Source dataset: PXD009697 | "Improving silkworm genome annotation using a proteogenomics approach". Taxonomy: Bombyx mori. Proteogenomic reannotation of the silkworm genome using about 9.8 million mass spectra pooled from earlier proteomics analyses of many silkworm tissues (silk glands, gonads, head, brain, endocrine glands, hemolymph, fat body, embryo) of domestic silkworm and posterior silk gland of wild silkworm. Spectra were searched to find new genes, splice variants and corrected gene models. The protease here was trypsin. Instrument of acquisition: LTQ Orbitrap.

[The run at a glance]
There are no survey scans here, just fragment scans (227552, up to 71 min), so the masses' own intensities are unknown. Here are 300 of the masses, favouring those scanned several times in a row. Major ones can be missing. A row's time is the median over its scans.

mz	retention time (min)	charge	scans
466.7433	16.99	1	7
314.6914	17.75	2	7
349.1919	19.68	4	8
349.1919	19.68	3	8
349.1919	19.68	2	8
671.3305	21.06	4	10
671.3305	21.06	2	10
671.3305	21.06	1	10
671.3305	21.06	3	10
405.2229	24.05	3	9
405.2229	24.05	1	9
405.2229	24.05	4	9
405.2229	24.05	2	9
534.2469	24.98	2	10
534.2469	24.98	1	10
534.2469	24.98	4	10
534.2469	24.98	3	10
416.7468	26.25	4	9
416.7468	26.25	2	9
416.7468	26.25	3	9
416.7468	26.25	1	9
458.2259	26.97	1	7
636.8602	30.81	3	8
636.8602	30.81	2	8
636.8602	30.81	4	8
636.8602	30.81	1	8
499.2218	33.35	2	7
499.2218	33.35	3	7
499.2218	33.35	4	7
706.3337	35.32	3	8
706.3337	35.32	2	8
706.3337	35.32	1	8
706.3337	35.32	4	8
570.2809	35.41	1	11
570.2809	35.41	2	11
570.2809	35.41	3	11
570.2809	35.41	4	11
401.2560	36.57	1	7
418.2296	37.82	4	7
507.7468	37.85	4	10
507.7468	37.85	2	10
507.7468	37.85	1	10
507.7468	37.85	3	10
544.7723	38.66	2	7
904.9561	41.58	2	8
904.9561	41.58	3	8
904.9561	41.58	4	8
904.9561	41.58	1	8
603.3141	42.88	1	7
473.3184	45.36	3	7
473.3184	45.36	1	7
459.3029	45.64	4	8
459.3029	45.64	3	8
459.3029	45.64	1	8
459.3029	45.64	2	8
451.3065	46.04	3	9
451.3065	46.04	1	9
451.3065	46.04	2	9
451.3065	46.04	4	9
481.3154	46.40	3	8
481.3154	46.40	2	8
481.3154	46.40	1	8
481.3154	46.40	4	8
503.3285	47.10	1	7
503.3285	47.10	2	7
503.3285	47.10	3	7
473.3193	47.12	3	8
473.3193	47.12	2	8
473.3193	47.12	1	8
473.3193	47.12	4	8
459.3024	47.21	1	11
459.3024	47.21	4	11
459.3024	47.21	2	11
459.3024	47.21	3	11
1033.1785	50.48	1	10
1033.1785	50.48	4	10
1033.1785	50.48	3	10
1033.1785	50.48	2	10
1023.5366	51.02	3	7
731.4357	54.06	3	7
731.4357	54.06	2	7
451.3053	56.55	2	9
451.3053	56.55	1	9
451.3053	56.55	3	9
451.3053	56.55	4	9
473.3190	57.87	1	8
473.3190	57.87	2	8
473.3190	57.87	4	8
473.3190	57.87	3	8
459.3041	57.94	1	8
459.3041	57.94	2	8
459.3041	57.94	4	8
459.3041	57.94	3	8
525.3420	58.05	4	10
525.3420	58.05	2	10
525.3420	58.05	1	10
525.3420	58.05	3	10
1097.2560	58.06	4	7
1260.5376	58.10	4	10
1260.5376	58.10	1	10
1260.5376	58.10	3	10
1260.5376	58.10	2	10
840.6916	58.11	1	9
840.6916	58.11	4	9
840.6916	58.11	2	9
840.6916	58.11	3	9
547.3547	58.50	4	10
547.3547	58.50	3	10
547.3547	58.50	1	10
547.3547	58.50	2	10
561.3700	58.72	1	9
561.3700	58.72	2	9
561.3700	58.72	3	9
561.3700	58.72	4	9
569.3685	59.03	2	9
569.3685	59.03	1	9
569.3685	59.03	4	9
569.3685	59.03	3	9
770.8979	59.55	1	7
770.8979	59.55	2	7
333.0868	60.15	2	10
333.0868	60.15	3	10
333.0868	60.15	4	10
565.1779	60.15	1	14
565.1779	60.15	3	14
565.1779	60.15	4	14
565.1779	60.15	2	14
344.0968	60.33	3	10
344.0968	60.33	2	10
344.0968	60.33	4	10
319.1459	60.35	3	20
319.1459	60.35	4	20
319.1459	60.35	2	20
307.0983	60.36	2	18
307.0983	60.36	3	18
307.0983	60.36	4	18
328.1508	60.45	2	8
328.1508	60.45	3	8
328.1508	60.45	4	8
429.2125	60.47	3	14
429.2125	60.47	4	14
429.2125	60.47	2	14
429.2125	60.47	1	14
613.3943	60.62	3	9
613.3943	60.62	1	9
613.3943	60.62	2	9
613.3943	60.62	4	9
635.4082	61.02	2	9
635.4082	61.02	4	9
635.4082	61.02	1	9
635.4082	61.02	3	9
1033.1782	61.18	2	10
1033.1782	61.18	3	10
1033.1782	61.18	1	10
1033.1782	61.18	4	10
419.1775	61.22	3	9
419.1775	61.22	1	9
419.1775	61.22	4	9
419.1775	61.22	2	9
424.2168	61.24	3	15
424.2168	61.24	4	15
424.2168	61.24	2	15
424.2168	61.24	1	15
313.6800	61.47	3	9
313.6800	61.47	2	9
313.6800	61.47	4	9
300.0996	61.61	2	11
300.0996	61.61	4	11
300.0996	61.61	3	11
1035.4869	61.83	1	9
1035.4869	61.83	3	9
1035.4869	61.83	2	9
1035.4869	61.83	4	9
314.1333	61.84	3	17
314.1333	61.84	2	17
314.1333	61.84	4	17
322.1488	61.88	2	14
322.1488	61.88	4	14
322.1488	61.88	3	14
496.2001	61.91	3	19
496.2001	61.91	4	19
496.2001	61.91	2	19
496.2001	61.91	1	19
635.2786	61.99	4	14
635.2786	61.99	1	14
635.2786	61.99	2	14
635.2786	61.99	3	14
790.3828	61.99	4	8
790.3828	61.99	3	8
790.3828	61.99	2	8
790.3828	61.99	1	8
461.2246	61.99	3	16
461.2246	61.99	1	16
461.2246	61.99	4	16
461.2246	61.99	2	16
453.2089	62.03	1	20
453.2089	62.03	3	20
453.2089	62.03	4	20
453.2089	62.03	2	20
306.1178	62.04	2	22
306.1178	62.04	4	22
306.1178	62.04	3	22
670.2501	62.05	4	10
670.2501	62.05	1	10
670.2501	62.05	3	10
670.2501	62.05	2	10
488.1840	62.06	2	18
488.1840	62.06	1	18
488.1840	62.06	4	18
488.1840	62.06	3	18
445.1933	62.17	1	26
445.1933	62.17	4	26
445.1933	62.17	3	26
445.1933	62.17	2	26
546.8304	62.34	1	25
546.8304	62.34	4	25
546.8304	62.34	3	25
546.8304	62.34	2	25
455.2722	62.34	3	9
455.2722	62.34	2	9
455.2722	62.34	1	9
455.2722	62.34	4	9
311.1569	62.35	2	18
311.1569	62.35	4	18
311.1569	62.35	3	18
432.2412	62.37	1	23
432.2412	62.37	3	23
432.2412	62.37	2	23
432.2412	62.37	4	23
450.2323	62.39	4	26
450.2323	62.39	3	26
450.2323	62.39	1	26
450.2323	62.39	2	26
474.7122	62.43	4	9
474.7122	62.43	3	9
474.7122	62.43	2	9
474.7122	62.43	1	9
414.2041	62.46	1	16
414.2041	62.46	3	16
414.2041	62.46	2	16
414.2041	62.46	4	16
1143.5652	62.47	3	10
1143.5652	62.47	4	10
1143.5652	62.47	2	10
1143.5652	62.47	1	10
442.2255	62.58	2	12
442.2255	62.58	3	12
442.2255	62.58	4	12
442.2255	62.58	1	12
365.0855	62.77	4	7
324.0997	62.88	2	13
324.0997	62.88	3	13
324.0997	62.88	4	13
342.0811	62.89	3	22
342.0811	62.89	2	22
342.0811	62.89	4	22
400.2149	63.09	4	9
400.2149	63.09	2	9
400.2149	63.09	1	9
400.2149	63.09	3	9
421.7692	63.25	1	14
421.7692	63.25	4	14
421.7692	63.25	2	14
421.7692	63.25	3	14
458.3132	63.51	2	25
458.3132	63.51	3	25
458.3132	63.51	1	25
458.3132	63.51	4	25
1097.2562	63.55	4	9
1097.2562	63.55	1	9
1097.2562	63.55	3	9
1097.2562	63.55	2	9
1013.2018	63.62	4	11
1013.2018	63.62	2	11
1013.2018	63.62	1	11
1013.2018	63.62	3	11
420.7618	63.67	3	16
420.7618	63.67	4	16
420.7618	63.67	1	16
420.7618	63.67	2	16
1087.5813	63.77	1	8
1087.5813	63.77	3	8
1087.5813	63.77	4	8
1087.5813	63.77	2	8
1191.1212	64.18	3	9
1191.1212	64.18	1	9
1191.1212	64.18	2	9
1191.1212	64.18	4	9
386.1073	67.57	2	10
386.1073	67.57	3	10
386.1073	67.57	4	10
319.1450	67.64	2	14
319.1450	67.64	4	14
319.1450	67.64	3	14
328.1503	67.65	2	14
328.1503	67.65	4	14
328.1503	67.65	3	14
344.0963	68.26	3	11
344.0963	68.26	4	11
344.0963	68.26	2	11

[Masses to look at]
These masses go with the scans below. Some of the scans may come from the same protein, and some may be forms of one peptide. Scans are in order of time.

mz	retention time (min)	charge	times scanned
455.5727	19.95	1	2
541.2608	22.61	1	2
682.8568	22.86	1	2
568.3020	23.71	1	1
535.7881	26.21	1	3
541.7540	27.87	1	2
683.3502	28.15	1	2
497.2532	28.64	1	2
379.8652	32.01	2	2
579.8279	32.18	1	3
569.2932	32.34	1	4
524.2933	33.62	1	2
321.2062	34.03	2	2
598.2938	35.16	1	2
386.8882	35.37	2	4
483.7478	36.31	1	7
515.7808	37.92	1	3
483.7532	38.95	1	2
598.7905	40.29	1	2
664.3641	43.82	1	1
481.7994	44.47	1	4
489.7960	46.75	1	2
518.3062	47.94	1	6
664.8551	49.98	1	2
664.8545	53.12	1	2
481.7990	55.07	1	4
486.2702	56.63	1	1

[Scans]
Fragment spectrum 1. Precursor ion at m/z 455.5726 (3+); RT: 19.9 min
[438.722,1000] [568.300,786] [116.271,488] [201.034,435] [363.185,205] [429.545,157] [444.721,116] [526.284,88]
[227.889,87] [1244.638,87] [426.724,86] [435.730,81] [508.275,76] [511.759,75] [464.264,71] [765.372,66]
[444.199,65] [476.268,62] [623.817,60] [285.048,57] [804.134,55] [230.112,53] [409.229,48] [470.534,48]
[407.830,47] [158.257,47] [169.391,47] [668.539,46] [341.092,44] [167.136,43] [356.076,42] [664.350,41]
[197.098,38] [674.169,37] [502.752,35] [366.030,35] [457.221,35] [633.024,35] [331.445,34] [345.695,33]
Candidates, best first:
1. TQIEKPGDYSVK (0.75)
Source protein: Apolipophorins (A0A8R2AHC4), if the peptide is right
Marked peaks: y7 = 765.372, y9^2 = 511.759, y10^2 = 568.300, b2 = 230.112, y8-17^2 = 438.722, y9-18^2 = 502.752, y11-17^2 = 623.817

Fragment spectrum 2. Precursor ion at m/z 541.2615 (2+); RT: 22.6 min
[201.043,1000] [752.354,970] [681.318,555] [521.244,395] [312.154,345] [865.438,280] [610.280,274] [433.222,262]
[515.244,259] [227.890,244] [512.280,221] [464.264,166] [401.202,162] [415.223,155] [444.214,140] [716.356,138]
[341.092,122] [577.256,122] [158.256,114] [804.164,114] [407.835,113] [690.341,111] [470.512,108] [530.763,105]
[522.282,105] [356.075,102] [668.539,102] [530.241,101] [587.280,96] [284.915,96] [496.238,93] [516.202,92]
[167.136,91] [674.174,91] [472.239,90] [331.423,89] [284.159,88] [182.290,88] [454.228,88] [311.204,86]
Candidates, best first:
1. DTIAANGEYK (0.99)
Source protein: Apolipophorins (A0A8R2AHC4)
Marked peaks: y4 = 496.238, y5 = 610.280, y6 = 681.318, y7 = 752.354, y8 = 865.438, y8^2 = 433.222, b4 = 401.202, b5 = 472.239, b3-18 = 312.154, b5-18 = 454.228

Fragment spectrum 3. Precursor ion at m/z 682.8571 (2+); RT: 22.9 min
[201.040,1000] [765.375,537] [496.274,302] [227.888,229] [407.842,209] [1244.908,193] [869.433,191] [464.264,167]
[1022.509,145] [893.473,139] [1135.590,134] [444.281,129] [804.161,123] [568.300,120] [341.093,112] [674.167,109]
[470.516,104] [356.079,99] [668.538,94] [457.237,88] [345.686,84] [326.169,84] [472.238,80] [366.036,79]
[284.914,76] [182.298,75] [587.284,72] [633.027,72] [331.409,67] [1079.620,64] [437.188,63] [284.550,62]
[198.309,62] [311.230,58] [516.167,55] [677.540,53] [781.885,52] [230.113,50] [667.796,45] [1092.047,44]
Candidates, best first:
1. TQIEKPGDYSVK (0.90)
Source protein: Apolipophorins (A0A8R2AHC4)
Marked peaks: y4 = 496.274, y7 = 765.375, y8 = 893.473, y9 = 1022.509, y10 = 1135.590, y10^2 = 568.300, b2 = 230.113, b4 = 472.238, b8 = 869.433, b3-17 = 326.169

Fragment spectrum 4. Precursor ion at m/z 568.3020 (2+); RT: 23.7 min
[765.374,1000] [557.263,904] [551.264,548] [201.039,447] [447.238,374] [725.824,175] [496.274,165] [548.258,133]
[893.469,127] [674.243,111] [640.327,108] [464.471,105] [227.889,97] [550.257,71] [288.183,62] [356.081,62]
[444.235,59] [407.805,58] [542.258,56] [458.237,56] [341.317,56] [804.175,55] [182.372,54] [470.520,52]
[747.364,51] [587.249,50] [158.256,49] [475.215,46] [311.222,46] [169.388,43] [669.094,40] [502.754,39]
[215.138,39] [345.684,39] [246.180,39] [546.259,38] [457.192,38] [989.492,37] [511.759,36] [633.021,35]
Against scan 3, the neutral mass is about 229.11 Da lighter. Recurring here: scan 3's y4, y7 and y8. Shifted by that mass: scan 3's b8 to 640.327 (b6 here).
Candidates, best first:
1. IEKPGDYSVK (0.99)
Source protein: Apolipophorins (A0A8R2AHC4)
Marked peaks: y2 = 246.180, y4 = 496.274, y7 = 765.374, y8 = 893.469, y8^2 = 447.238, y9^2 = 511.759, b6 = 640.327, b9 = 989.492, y7-18 = 747.364, y9-18^2 = 502.754, a2 = 215.138

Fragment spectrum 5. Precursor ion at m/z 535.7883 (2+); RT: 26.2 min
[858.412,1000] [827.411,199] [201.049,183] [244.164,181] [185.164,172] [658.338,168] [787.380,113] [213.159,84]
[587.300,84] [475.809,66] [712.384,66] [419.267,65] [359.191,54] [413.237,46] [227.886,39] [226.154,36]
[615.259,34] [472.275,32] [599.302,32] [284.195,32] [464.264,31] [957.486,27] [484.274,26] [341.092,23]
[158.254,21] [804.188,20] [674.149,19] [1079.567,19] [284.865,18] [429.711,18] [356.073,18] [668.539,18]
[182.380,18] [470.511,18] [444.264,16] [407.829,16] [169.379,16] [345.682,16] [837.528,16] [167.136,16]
Candidates, best first:
1. IVAEADIDPK (0.99)
Source protein: Apolipophorins (A0A8R2AHC4)
Marked peaks: y2 = 244.164, y3 = 359.191, y4 = 472.275, y5 = 587.300, y6 = 658.338, y7 = 787.380, y8 = 858.412, y8^2 = 429.711, y9 = 957.486, b2 = 213.159, b3 = 284.195, b4 = 413.237, b5 = 484.274, b6 = 599.302, b7 = 712.384, b8 = 827.411, y2-18 = 226.154, a2 = 185.164

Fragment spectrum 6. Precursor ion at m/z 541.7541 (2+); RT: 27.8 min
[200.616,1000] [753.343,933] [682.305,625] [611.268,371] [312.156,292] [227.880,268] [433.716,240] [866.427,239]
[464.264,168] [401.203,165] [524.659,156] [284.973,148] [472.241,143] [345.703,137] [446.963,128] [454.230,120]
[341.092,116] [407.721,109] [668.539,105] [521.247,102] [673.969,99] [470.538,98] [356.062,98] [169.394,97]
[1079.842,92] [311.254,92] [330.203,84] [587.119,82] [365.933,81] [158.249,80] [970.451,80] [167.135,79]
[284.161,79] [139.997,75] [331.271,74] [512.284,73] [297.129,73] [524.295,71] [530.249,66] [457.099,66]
Candidates, best first:
1. DTIAAN[Deamidated]GEYK (0.50)
Source protein: Apolipophorins (A0A8R2AHC4), if the peptide is right
Marked peaks: y5 = 611.268, y6 = 682.305, y7 = 753.343, y8 = 866.427, y8^2 = 433.716, b4 = 401.203, b5 = 472.241, y5-18^2 = 297.129, b3-18 = 312.156, b5-18 = 454.230

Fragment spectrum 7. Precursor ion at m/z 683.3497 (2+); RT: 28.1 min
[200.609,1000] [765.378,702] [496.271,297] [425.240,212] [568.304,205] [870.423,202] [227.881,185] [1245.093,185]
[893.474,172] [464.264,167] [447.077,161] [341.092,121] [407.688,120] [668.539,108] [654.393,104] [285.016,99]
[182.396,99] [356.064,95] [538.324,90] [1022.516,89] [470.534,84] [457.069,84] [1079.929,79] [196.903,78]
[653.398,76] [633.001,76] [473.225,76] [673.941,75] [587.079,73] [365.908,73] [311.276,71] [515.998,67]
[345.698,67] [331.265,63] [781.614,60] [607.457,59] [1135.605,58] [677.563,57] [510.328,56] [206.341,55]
Compared with scan 3, the neutral mass is about 0.99 Da heavier. Recurring here: that scan's y7, y8, y9, y10 and y10^2. Shifted by that mass: scan 3's b4 to 473.225, b8 to 870.423.
Candidates, best first:
1. TQ[Deamidated]IEKPGDYSVK (0.85)
Source protein: Apolipophorins (A0A8R2AHC4)
Marked peaks: y7 = 765.378, y8 = 893.474, y9 = 1022.516, y10 = 1135.605, y10^2 = 568.304, b4 = 473.225, b8 = 870.423

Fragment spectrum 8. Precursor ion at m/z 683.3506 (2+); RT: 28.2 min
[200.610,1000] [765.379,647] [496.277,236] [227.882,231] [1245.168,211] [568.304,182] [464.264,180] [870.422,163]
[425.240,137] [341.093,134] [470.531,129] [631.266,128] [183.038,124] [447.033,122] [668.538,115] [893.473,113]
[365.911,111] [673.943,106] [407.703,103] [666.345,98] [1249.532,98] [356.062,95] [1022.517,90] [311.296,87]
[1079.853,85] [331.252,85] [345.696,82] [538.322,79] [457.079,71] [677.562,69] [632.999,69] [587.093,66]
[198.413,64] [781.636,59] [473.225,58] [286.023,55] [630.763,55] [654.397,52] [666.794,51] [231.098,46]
Same precursor as scan 7 and at about the same time. The peaks in common include that scan's b4, b8, y7, y8, y9 and y10^2.
Candidates, best first:
1. TQ[Deamidated]IEKPGDYSVK (0.80)
Source protein: Apolipophorins (A0A8R2AHC4), if the peptide is right
Marked peaks: y4 = 496.277, y7 = 765.379, y8 = 893.473, y9 = 1022.517, y10^2 = 568.304, b2 = 231.098, b4 = 473.225, b8 = 870.422

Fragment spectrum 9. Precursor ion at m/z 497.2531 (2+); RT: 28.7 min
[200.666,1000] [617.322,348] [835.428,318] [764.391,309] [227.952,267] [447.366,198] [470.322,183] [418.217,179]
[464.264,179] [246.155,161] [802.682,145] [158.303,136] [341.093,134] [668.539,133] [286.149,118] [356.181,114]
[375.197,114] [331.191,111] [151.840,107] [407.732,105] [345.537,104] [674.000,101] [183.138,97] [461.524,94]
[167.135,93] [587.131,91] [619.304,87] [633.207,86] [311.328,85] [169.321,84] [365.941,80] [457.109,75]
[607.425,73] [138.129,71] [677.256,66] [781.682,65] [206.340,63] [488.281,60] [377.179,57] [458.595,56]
Candidates, best first:
1. SAAFELEAR (0.99)
Source protein: Apolipophorins (A0A8R2AHC4)
Marked peaks: y2 = 246.155, y3 = 375.197, y4 = 488.281, y5 = 617.322, y6 = 764.391, y7 = 835.428, y7^2 = 418.217, b4 = 377.179, b6 = 619.304

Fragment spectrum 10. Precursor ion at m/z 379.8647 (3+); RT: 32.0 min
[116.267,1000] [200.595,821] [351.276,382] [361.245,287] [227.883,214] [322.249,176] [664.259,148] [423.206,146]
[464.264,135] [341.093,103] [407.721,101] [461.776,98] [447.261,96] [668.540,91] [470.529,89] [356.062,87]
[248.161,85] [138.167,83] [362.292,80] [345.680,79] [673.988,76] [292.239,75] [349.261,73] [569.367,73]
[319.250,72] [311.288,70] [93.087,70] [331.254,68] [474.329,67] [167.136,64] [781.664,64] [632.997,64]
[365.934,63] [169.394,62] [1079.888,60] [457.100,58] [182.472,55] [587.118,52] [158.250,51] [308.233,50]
Candidates, best first:
1. SAEDFNIITK (0.90)
Source protein: Apolipophorins (A0A8R2AHC4)
Marked peaks: y2 = 248.161, y3 = 361.245, y4 = 474.329, b6 = 664.259

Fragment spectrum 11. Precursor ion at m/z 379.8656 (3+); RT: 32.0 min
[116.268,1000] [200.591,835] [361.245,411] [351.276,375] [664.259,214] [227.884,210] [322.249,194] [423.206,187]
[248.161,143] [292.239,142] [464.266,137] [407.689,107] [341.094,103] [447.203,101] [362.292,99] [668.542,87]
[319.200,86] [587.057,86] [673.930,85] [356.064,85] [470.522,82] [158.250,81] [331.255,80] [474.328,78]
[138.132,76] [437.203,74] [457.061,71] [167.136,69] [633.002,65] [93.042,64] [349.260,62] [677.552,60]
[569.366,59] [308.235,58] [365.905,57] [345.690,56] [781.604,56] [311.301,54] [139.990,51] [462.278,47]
Same precursor as scan 10 and at about the same time. Shared peaks include scan 10's b6, y2, y3 and y4.
Candidates, best first:
1. SAEDFNIITK (0.85)
Source protein: Apolipophorins (A0A8R2AHC4)
Marked peaks: y2 = 248.161, y3 = 361.245, y4 = 474.328, b6 = 664.259

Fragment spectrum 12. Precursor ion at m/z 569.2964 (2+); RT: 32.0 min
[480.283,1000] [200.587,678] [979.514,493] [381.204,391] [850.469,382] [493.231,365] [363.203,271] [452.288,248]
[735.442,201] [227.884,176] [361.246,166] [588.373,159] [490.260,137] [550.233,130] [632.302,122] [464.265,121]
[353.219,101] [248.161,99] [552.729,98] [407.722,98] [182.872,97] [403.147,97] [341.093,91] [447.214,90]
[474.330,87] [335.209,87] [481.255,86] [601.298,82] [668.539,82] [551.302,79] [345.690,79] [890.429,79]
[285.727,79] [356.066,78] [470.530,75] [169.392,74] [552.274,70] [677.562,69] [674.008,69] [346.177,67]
The same neutral mass as scan 11, at another charge and at about the same time. Recurring here: that scan's y2, y3 and y4.
Candidates, best first:
1. SAEDFNIITK (0.90)
Source protein: Apolipophorins (A0A8R2AHC4)
Marked peaks: y2 = 248.161, y3 = 361.246, y4 = 474.330, y5 = 588.373, y6 = 735.442, y7 = 850.469, y8 = 979.514, y8^2 = 490.260, b4 = 403.147, b8 = 890.429, y8-18^2 = 481.255

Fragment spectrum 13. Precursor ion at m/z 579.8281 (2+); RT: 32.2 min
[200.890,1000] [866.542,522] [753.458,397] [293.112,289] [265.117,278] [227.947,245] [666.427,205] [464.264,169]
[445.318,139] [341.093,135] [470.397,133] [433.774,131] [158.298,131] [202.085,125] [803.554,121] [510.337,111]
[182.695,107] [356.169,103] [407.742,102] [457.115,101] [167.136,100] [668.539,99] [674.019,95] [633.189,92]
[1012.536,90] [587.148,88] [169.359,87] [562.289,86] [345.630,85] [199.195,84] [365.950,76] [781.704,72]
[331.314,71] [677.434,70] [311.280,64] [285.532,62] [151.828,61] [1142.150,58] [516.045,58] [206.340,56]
Candidates, best first:
1. YELSGVLLHK (0.99)
Source protein: Apolipophorins (A0A8R2AHC4)
Marked peaks: y4 = 510.337, y6 = 666.427, y7 = 753.458, y8 = 866.542, y8^2 = 433.774, b2 = 293.112, b9 = 1012.536, a2 = 265.117

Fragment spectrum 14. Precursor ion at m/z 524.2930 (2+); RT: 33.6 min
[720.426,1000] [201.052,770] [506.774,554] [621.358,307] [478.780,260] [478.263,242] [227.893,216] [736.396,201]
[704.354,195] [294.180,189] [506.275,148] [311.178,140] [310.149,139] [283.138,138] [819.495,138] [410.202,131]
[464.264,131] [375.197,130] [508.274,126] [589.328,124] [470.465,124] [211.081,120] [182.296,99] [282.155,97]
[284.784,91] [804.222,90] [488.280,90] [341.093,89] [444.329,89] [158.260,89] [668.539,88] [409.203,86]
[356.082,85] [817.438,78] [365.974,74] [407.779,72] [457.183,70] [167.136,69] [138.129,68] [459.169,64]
Candidates, best first:
1. GNGVVIVDFK (0.99)
Source protein: Apolipophorins (A0A8R2AHC4)
Marked peaks: y2 = 294.180, y3 = 409.203, y4 = 508.274, y5 = 621.358, y6 = 720.426, y7 = 819.495, b3-18 = 211.081, b4-18 = 310.149, b5-17 = 410.202, b8-18 = 736.396

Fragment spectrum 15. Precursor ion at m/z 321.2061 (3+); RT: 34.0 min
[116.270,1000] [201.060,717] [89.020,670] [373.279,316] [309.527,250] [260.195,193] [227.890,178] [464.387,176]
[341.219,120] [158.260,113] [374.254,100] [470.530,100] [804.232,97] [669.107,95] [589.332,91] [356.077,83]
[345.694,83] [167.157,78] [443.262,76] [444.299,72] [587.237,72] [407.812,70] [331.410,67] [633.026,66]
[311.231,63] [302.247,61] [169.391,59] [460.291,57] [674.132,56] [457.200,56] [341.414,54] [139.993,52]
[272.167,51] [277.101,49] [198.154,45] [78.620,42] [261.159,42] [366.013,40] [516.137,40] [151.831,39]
Candidates, best first:
1. IFLSQLLK (0.80)
Source protein: Apolipophorins (A0A8R2AHC4), if the peptide is right
Marked peaks: y2 = 260.195, y3 = 373.279, b2 = 261.159, b5 = 589.332, b4-18 = 443.262

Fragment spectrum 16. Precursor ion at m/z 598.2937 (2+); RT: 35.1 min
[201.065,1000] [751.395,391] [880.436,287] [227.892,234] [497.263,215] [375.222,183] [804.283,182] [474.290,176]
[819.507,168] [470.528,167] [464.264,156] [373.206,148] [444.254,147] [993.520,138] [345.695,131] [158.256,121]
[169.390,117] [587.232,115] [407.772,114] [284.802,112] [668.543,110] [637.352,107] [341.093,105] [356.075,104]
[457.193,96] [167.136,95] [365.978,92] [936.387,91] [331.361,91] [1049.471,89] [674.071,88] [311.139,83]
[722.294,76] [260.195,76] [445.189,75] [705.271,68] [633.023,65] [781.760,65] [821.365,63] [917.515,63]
Candidates, best first:
1. SN[Deamidated]LENYVDIK (0.98)
Source protein: Apolipophorins (A0A8R2AHC4)
Marked peaks: y2 = 260.195, y3 = 375.222, y4 = 474.290, y5 = 637.352, y6 = 751.395, y7 = 880.436, y8 = 993.520, y8^2 = 497.263, b4 = 445.189, b6 = 722.294, b7 = 821.365, b8 = 936.387, b9 = 1049.471, b6-17 = 705.271

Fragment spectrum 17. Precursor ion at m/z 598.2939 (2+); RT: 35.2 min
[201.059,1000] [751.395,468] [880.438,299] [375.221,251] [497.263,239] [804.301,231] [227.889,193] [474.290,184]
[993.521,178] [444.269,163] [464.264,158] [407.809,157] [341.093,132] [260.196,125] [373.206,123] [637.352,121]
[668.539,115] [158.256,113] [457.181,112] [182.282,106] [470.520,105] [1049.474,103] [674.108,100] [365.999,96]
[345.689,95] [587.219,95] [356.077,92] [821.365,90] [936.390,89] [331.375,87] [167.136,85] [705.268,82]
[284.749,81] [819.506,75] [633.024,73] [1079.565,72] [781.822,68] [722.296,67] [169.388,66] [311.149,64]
Same precursor as scan 16 and at about the same time. Shared peaks include that scan's y2, y3, y4, y5, y6, y7, y8 and y8^2.
Candidates, best first:
1. SN[Deamidated]LENYVDIK (0.98)
Source protein: Apolipophorins (A0A8R2AHC4)
Marked peaks: y2 = 260.196, y3 = 375.221, y4 = 474.290, y5 = 637.352, y6 = 751.395, y7 = 880.438, y8 = 993.521, y8^2 = 497.263, b6 = 722.296, b7 = 821.365, b8 = 936.390, b9 = 1049.474, b6-17 = 705.268

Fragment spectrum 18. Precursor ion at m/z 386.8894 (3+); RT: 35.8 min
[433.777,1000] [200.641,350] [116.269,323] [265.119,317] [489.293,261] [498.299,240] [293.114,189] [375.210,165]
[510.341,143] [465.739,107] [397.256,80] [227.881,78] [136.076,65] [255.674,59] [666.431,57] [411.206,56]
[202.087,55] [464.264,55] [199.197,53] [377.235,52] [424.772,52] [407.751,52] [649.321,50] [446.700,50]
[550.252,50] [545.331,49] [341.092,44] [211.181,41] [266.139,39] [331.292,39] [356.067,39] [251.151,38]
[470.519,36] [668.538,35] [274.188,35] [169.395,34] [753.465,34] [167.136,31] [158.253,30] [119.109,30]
Same neutral mass as scan 13, in a different charge state, but 4 min later. Shared peaks include scan 13's b2, y4, y6, y7 and y8^2.
Candidates, best first:
1. YELSGVLLHK (0.99)
Source protein: Apolipophorins (A0A8R2AHC4)
Marked peaks: y3 = 397.256, y4 = 510.341, y4^2 = 255.674, y6 = 666.431, y7 = 753.465, y7^2 = 377.235, y8^2 = 433.777, y9^2 = 498.299, b2 = 293.114, b5 = 550.252, b6 = 649.321, y8-18^2 = 424.772, y9-18^2 = 489.293, a2 = 265.119, int. LH = 251.151, imm. Y = 136.076

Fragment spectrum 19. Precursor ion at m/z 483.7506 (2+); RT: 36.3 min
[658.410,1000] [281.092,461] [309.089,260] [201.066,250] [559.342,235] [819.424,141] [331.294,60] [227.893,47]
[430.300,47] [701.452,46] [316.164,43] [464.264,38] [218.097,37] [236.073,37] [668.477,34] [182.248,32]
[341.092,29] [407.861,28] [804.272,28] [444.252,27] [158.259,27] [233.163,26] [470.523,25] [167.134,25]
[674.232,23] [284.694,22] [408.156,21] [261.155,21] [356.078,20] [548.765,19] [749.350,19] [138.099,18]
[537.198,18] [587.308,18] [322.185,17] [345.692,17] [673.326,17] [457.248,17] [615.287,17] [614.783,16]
Candidates, best first:
1. FC[+58.0055]VEVLAK (0.90)
Source protein: Apolipophorins (A0A8R2AHC4)
Marked peaks: y4 = 430.300, y5 = 559.342, y6 = 658.410, y7 = 819.424, b2 = 309.089, b3 = 408.156, b4 = 537.198, b6 = 749.350, a2 = 281.092

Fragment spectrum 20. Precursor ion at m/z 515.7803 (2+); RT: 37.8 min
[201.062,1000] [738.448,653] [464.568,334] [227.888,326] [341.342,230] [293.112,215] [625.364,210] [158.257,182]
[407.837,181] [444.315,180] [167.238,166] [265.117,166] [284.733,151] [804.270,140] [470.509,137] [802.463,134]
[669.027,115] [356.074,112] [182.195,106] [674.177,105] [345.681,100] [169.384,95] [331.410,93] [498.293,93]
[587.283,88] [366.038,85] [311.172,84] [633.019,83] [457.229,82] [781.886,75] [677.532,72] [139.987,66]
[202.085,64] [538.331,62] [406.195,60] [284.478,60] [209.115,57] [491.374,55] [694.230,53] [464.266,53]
Against scan 13, the neutral mass is about 128.10 Da lighter. The peaks in common include scan 13's b2. Shifted by that mass: that scan's y6 to 538.331 (y5 here), y7 to 625.364 (y6 here), y8 to 738.448 (y7 here).
Candidates, best first:
1. YELSGVLLH (0.65)
Source protein: Apolipophorins (A0A8R2AHC4), if the peptide is right
Marked peaks: y5 = 538.331, y6 = 625.364, y7 = 738.448, b2 = 293.112, b3 = 406.195, a2 = 265.117

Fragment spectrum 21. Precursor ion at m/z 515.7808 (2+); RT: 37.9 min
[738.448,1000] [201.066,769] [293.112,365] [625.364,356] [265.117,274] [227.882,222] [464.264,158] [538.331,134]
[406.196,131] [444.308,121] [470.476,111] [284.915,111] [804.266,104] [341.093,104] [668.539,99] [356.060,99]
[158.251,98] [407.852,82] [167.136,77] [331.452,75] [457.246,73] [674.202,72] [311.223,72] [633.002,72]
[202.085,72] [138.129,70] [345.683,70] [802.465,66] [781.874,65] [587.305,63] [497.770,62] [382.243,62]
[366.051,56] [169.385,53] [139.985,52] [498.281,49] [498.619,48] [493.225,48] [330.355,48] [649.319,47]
Relative to scan 13, this peptide measures about 128.09 Da lighter. Shared peaks include that scan's b2. Moved by the same mass: scan 13's y4 to 382.243 (y3 here), y6 to 538.331 (y5 here), y7 to 625.364 (y6 here), y8 to 738.448 (y7 here).
Candidates, best first:
1. YELSGVLLH (0.95)
Source protein: Apolipophorins (A0A8R2AHC4)
Marked peaks: y3 = 382.243, y5 = 538.331, y6 = 625.364, y7 = 738.448, b2 = 293.112, b3 = 406.196, b4 = 493.225, b6 = 649.319, a2 = 265.117

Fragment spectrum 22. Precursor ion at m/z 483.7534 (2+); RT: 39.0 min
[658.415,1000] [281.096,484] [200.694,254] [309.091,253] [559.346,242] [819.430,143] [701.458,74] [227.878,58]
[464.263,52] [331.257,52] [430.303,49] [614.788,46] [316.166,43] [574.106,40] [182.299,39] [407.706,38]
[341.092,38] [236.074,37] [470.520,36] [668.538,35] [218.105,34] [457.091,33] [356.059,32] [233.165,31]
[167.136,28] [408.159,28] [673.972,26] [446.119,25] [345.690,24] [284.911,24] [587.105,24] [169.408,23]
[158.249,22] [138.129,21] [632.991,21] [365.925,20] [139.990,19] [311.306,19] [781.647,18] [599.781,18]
Same precursor as scan 19, but 3 min later. The peaks in common include that scan's b2, b3, y4, y5, y6 and y7.
Candidates, best first:
1. FC[+58.0055]VEVLAK (0.90)
Source protein: Apolipophorins (A0A8R2AHC4)
Marked peaks: y4 = 430.303, y5 = 559.346, y6 = 658.415, y7 = 819.430, b2 = 309.091, b3 = 408.159, a2 = 281.096

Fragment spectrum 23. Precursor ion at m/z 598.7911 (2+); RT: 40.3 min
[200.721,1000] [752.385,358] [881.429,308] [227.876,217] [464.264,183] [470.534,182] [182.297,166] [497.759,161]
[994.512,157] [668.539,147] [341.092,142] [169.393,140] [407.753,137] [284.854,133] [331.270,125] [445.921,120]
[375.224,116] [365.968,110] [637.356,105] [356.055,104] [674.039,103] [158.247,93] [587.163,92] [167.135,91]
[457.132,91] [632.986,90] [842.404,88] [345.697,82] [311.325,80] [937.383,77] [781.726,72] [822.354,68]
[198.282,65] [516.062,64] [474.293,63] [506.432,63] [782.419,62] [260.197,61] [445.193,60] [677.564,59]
Relative to scan 17, the neutral mass is about 0.99 Da heavier. Recurring here: that scan's y2, y3, y4 and y5. Moved by the same mass: scan 17's b7 to 822.354, b8 to 937.383, y6 to 752.385, y7 to 881.429, y8 to 994.512.
Candidates, best first:
1. SN[Deamidated]LEN[Deamidated]YVDIK (0.95)
Source protein: Apolipophorins (A0A8R2AHC4)
Marked peaks: y2 = 260.197, y3 = 375.224, y4 = 474.293, y5 = 637.356, y6 = 752.385, y7 = 881.429, y8 = 994.512, y8^2 = 497.759, b4 = 445.193, b7 = 822.354, b8 = 937.383

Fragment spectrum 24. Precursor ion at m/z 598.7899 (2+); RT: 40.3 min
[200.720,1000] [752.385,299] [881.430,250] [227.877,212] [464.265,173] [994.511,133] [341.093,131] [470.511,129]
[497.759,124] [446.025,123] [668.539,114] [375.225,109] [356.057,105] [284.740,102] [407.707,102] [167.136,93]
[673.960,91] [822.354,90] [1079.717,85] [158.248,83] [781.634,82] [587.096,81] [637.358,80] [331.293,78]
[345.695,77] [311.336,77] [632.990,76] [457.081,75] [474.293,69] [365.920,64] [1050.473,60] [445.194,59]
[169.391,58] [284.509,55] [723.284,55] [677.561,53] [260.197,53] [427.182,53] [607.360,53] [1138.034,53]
The same precursor as scan 23 and at about the same time. The peaks in common include that scan's y2, y3, y4, y5, y6, y7, y8 and y8^2.
Candidates, best first:
1. SN[Deamidated]LEN[Deamidated]YVDIK (0.98)
Source protein: Apolipophorins (A0A8R2AHC4)
Marked peaks: y2 = 260.197, y3 = 375.225, y4 = 474.293, y5 = 637.358, y6 = 752.385, y7 = 881.430, y8 = 994.511, y8^2 = 497.759, b4 = 445.194, b6 = 723.284, b7 = 822.354, b9 = 1050.473, b4-18 = 427.182

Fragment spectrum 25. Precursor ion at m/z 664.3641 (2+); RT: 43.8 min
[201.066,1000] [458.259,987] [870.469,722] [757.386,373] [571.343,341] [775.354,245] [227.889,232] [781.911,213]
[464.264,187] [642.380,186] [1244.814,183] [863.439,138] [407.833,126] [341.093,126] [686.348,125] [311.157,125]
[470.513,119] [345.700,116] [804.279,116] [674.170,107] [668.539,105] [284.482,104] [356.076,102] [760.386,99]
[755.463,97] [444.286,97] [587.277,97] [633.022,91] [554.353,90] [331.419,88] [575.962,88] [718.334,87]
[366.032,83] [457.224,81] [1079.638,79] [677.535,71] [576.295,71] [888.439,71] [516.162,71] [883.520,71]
Candidates, best first:
1. VIVEIGGQVEQ[Deamidated]R (0.15)
2. VIVEIGGQ[Deamidated]VEQR (0.15)
The fragments leave the site open.
Source protein: Apolipophorins (A0A8R2AHC4), if the peptide is right
Marked peaks (top candidate): b5 = 554.353

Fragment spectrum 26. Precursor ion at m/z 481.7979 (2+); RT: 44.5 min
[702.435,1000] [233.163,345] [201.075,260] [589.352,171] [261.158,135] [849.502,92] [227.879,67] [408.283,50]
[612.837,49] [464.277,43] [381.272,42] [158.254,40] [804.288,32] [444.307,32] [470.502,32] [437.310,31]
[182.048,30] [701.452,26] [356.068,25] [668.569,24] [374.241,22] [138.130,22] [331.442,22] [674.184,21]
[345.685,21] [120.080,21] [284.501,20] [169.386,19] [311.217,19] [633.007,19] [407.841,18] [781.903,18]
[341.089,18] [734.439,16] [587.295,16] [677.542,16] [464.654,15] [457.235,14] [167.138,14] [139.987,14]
Candidates, best first: no confident match

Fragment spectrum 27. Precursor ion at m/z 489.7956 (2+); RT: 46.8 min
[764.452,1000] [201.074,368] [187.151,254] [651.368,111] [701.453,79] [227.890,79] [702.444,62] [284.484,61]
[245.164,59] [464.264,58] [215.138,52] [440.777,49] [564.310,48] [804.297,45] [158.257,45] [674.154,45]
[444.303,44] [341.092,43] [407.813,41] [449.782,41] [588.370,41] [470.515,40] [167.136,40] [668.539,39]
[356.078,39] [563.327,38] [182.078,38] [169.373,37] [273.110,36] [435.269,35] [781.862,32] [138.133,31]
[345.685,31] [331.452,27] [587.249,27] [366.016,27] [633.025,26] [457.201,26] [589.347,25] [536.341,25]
Candidates, best first:
1. TLLDYLLK (0.35)
Source protein: Apolipophorins (A0A8R2AHC4), if the peptide is right
Marked peaks: y4 = 536.341, y5 = 651.368, y6 = 764.452, b2 = 215.138

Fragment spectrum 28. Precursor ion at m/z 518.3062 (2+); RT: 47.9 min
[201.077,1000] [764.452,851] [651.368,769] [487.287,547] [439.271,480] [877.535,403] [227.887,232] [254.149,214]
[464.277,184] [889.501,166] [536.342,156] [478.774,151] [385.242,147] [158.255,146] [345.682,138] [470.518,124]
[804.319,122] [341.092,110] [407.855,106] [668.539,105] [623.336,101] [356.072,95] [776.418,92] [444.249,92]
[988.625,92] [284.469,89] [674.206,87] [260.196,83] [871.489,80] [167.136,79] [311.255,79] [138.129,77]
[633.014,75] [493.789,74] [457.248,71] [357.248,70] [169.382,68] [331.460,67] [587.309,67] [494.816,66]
Candidates, best first:
1. GTLLDYLLK (0.99)
Source protein: Apolipophorins (A0A8R2AHC4)
Marked peaks: y2 = 260.196, y4 = 536.342, y5 = 651.368, y6 = 764.452, y7 = 877.535, y7^2 = 439.271, b4 = 385.242, b7 = 776.418, b8 = 889.501, b3-18 = 254.149, b8-18 = 871.489, a4 = 357.248

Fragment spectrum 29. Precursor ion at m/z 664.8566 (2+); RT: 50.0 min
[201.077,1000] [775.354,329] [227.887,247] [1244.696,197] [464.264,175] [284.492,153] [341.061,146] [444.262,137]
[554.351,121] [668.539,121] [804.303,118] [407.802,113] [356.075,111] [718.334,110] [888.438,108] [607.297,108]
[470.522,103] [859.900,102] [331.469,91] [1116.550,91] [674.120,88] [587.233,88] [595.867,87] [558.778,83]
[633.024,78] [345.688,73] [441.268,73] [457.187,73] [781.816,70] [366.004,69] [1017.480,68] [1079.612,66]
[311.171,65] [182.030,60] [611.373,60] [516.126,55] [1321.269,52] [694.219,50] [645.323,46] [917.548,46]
Candidates, best first:
1. VIVEIGGQ[Deamidated]VEQ[Deamidated]R (0.80)
Source protein: Apolipophorins (A0A8R2AHC4), if the peptide is right
Marked peaks: y6 = 718.334, y7 = 775.354, y8 = 888.438, y9 = 1017.480, y10 = 1116.550, y10^2 = 558.778, b4 = 441.268, b5 = 554.351, b6 = 611.373

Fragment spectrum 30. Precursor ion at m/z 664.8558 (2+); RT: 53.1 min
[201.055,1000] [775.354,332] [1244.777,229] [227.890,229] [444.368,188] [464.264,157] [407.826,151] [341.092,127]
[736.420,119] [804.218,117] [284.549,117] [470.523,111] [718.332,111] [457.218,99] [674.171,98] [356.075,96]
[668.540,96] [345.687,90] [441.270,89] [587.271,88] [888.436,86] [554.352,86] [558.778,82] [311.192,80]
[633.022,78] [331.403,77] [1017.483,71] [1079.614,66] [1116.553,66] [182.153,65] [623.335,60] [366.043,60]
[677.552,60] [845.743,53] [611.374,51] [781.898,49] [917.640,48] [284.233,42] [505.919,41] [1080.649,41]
Candidates, best first:
1. VIVEIGGQ[Deamidated]VEQ[Deamidated]R (0.80)
Source protein: Apolipophorins (A0A8R2AHC4), if the peptide is right
Marked peaks: y6 = 718.332, y7 = 775.354, y8 = 888.436, y9 = 1017.483, y10 = 1116.553, y10^2 = 558.778, b4 = 441.270, b5 = 554.352, b6 = 611.374, a3 = 284.233

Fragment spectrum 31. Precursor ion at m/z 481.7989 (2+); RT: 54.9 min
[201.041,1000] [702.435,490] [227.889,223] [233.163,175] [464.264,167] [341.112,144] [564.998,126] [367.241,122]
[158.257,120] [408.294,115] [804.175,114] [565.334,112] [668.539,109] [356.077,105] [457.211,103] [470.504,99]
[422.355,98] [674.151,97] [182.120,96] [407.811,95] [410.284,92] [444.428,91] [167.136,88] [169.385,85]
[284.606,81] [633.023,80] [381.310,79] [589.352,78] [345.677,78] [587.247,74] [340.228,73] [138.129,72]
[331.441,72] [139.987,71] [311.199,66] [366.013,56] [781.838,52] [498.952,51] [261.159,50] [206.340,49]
Candidates, best first:
1. IFLSQ[Deamidated]LLK (0.30)
Source protein: Apolipophorins (A0A8R2AHC4), if the peptide is right
Marked peaks: y5 = 589.352, y6 = 702.435, b2 = 261.159, a2 = 233.163

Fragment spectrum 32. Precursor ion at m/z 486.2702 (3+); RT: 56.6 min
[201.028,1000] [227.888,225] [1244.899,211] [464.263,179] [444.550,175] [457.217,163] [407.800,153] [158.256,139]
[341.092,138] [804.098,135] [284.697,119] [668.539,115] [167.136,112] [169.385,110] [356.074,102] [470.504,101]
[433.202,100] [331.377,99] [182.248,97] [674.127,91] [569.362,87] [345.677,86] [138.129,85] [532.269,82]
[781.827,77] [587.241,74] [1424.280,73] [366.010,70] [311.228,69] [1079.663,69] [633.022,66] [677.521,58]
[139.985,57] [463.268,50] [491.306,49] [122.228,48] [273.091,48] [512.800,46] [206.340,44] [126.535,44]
Candidates, best first:
1. KVIVEIGGQ[Deamidated]VEQ[Deamidated]R (0.30)
Source protein: Apolipophorins (A0A8R2AHC4), if the peptide is right
Marked peaks: y3 = 433.202, y4 = 532.269, b5 = 569.362, b9^2 = 463.268, b10^2 = 512.800

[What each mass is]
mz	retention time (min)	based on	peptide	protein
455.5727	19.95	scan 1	TQIEKPGDYSVK (uncertain)	Apolipophorins (A0A8R2AHC4), if the peptide is right
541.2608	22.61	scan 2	DTIAANGEYK	Apolipophorins (A0A8R2AHC4)
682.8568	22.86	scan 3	TQIEKPGDYSVK	Apolipophorins (A0A8R2AHC4)
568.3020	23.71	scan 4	IEKPGDYSVK	Apolipophorins (A0A8R2AHC4)
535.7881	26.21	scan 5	IVAEADIDPK	Apolipophorins (A0A8R2AHC4)
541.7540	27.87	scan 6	DTIAAN[Deamidated]GEYK (only a guess)	Apolipophorins (A0A8R2AHC4), if the peptide is right
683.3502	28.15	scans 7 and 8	TQ[Deamidated]IEKPGDYSVK	Apolipophorins (A0A8R2AHC4)
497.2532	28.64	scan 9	SAAFELEAR	Apolipophorins (A0A8R2AHC4)
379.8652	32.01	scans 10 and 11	SAEDFNIITK	Apolipophorins (A0A8R2AHC4)
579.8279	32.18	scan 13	YELSGVLLHK	Apolipophorins (A0A8R2AHC4)
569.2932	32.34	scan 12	SAEDFNIITK	Apolipophorins (A0A8R2AHC4)
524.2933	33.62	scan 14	GNGVVIVDFK	Apolipophorins (A0A8R2AHC4)
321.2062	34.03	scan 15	IFLSQLLK (uncertain)	Apolipophorins (A0A8R2AHC4), if the peptide is right
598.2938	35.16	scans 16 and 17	SN[Deamidated]LENYVDIK	Apolipophorins (A0A8R2AHC4)
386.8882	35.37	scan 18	YELSGVLLHK	Apolipophorins (A0A8R2AHC4)
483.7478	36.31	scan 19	FC[+58.0055]VEVLAK	Apolipophorins (A0A8R2AHC4)
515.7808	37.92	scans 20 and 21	YELSGVLLH	Apolipophorins (A0A8R2AHC4)
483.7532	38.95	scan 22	FC[+58.0055]VEVLAK	Apolipophorins (A0A8R2AHC4)
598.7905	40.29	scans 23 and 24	SN[Deamidated]LEN[Deamidated]YVDIK	Apolipophorins (A0A8R2AHC4)
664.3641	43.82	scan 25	VIVEIGGQVEQ[Deamidated]R (only a guess)	Apolipophorins (A0A8R2AHC4), if the peptide is right
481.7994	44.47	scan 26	unknown	-
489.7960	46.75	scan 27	TLLDYLLK (only a guess)	Apolipophorins (A0A8R2AHC4), if the peptide is right
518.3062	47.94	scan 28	GTLLDYLLK	Apolipophorins (A0A8R2AHC4)
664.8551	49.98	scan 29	VIVEIGGQ[Deamidated]VEQ[Deamidated]R (uncertain)	Apolipophorins (A0A8R2AHC4), if the peptide is right
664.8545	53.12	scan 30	VIVEIGGQ[Deamidated]VEQ[Deamidated]R (uncertain)	Apolipophorins (A0A8R2AHC4), if the peptide is right
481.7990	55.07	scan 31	IFLSQ[Deamidated]LLK (only a guess)	Apolipophorins (A0A8R2AHC4), if the peptide is right
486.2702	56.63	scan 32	KVIVEIGGQ[Deamidated]VEQ[Deamidated]R (only a guess)	Apolipophorins (A0A8R2AHC4), if the peptide is right

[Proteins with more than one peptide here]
- Scans 2, 3, 4, 5, 7, 9, 10, 11, 12, 13, 14, 16, 17, 18, 19, 21, 22, 23, 24 and 28: 12 peptides of Apolipophorins (A0A8R2AHC4). These scans cover residues 1243-1252, 1264-1273, 1287-1307, 1315-1322, 1331-1340, 1345-1354, 1403-1411, 1428-1437 and 1445-1454 of its 3317 residues. Scans 1, 6, 8, 15, 20, 25, 27, 29, 30, 31 and 32 may belong here too.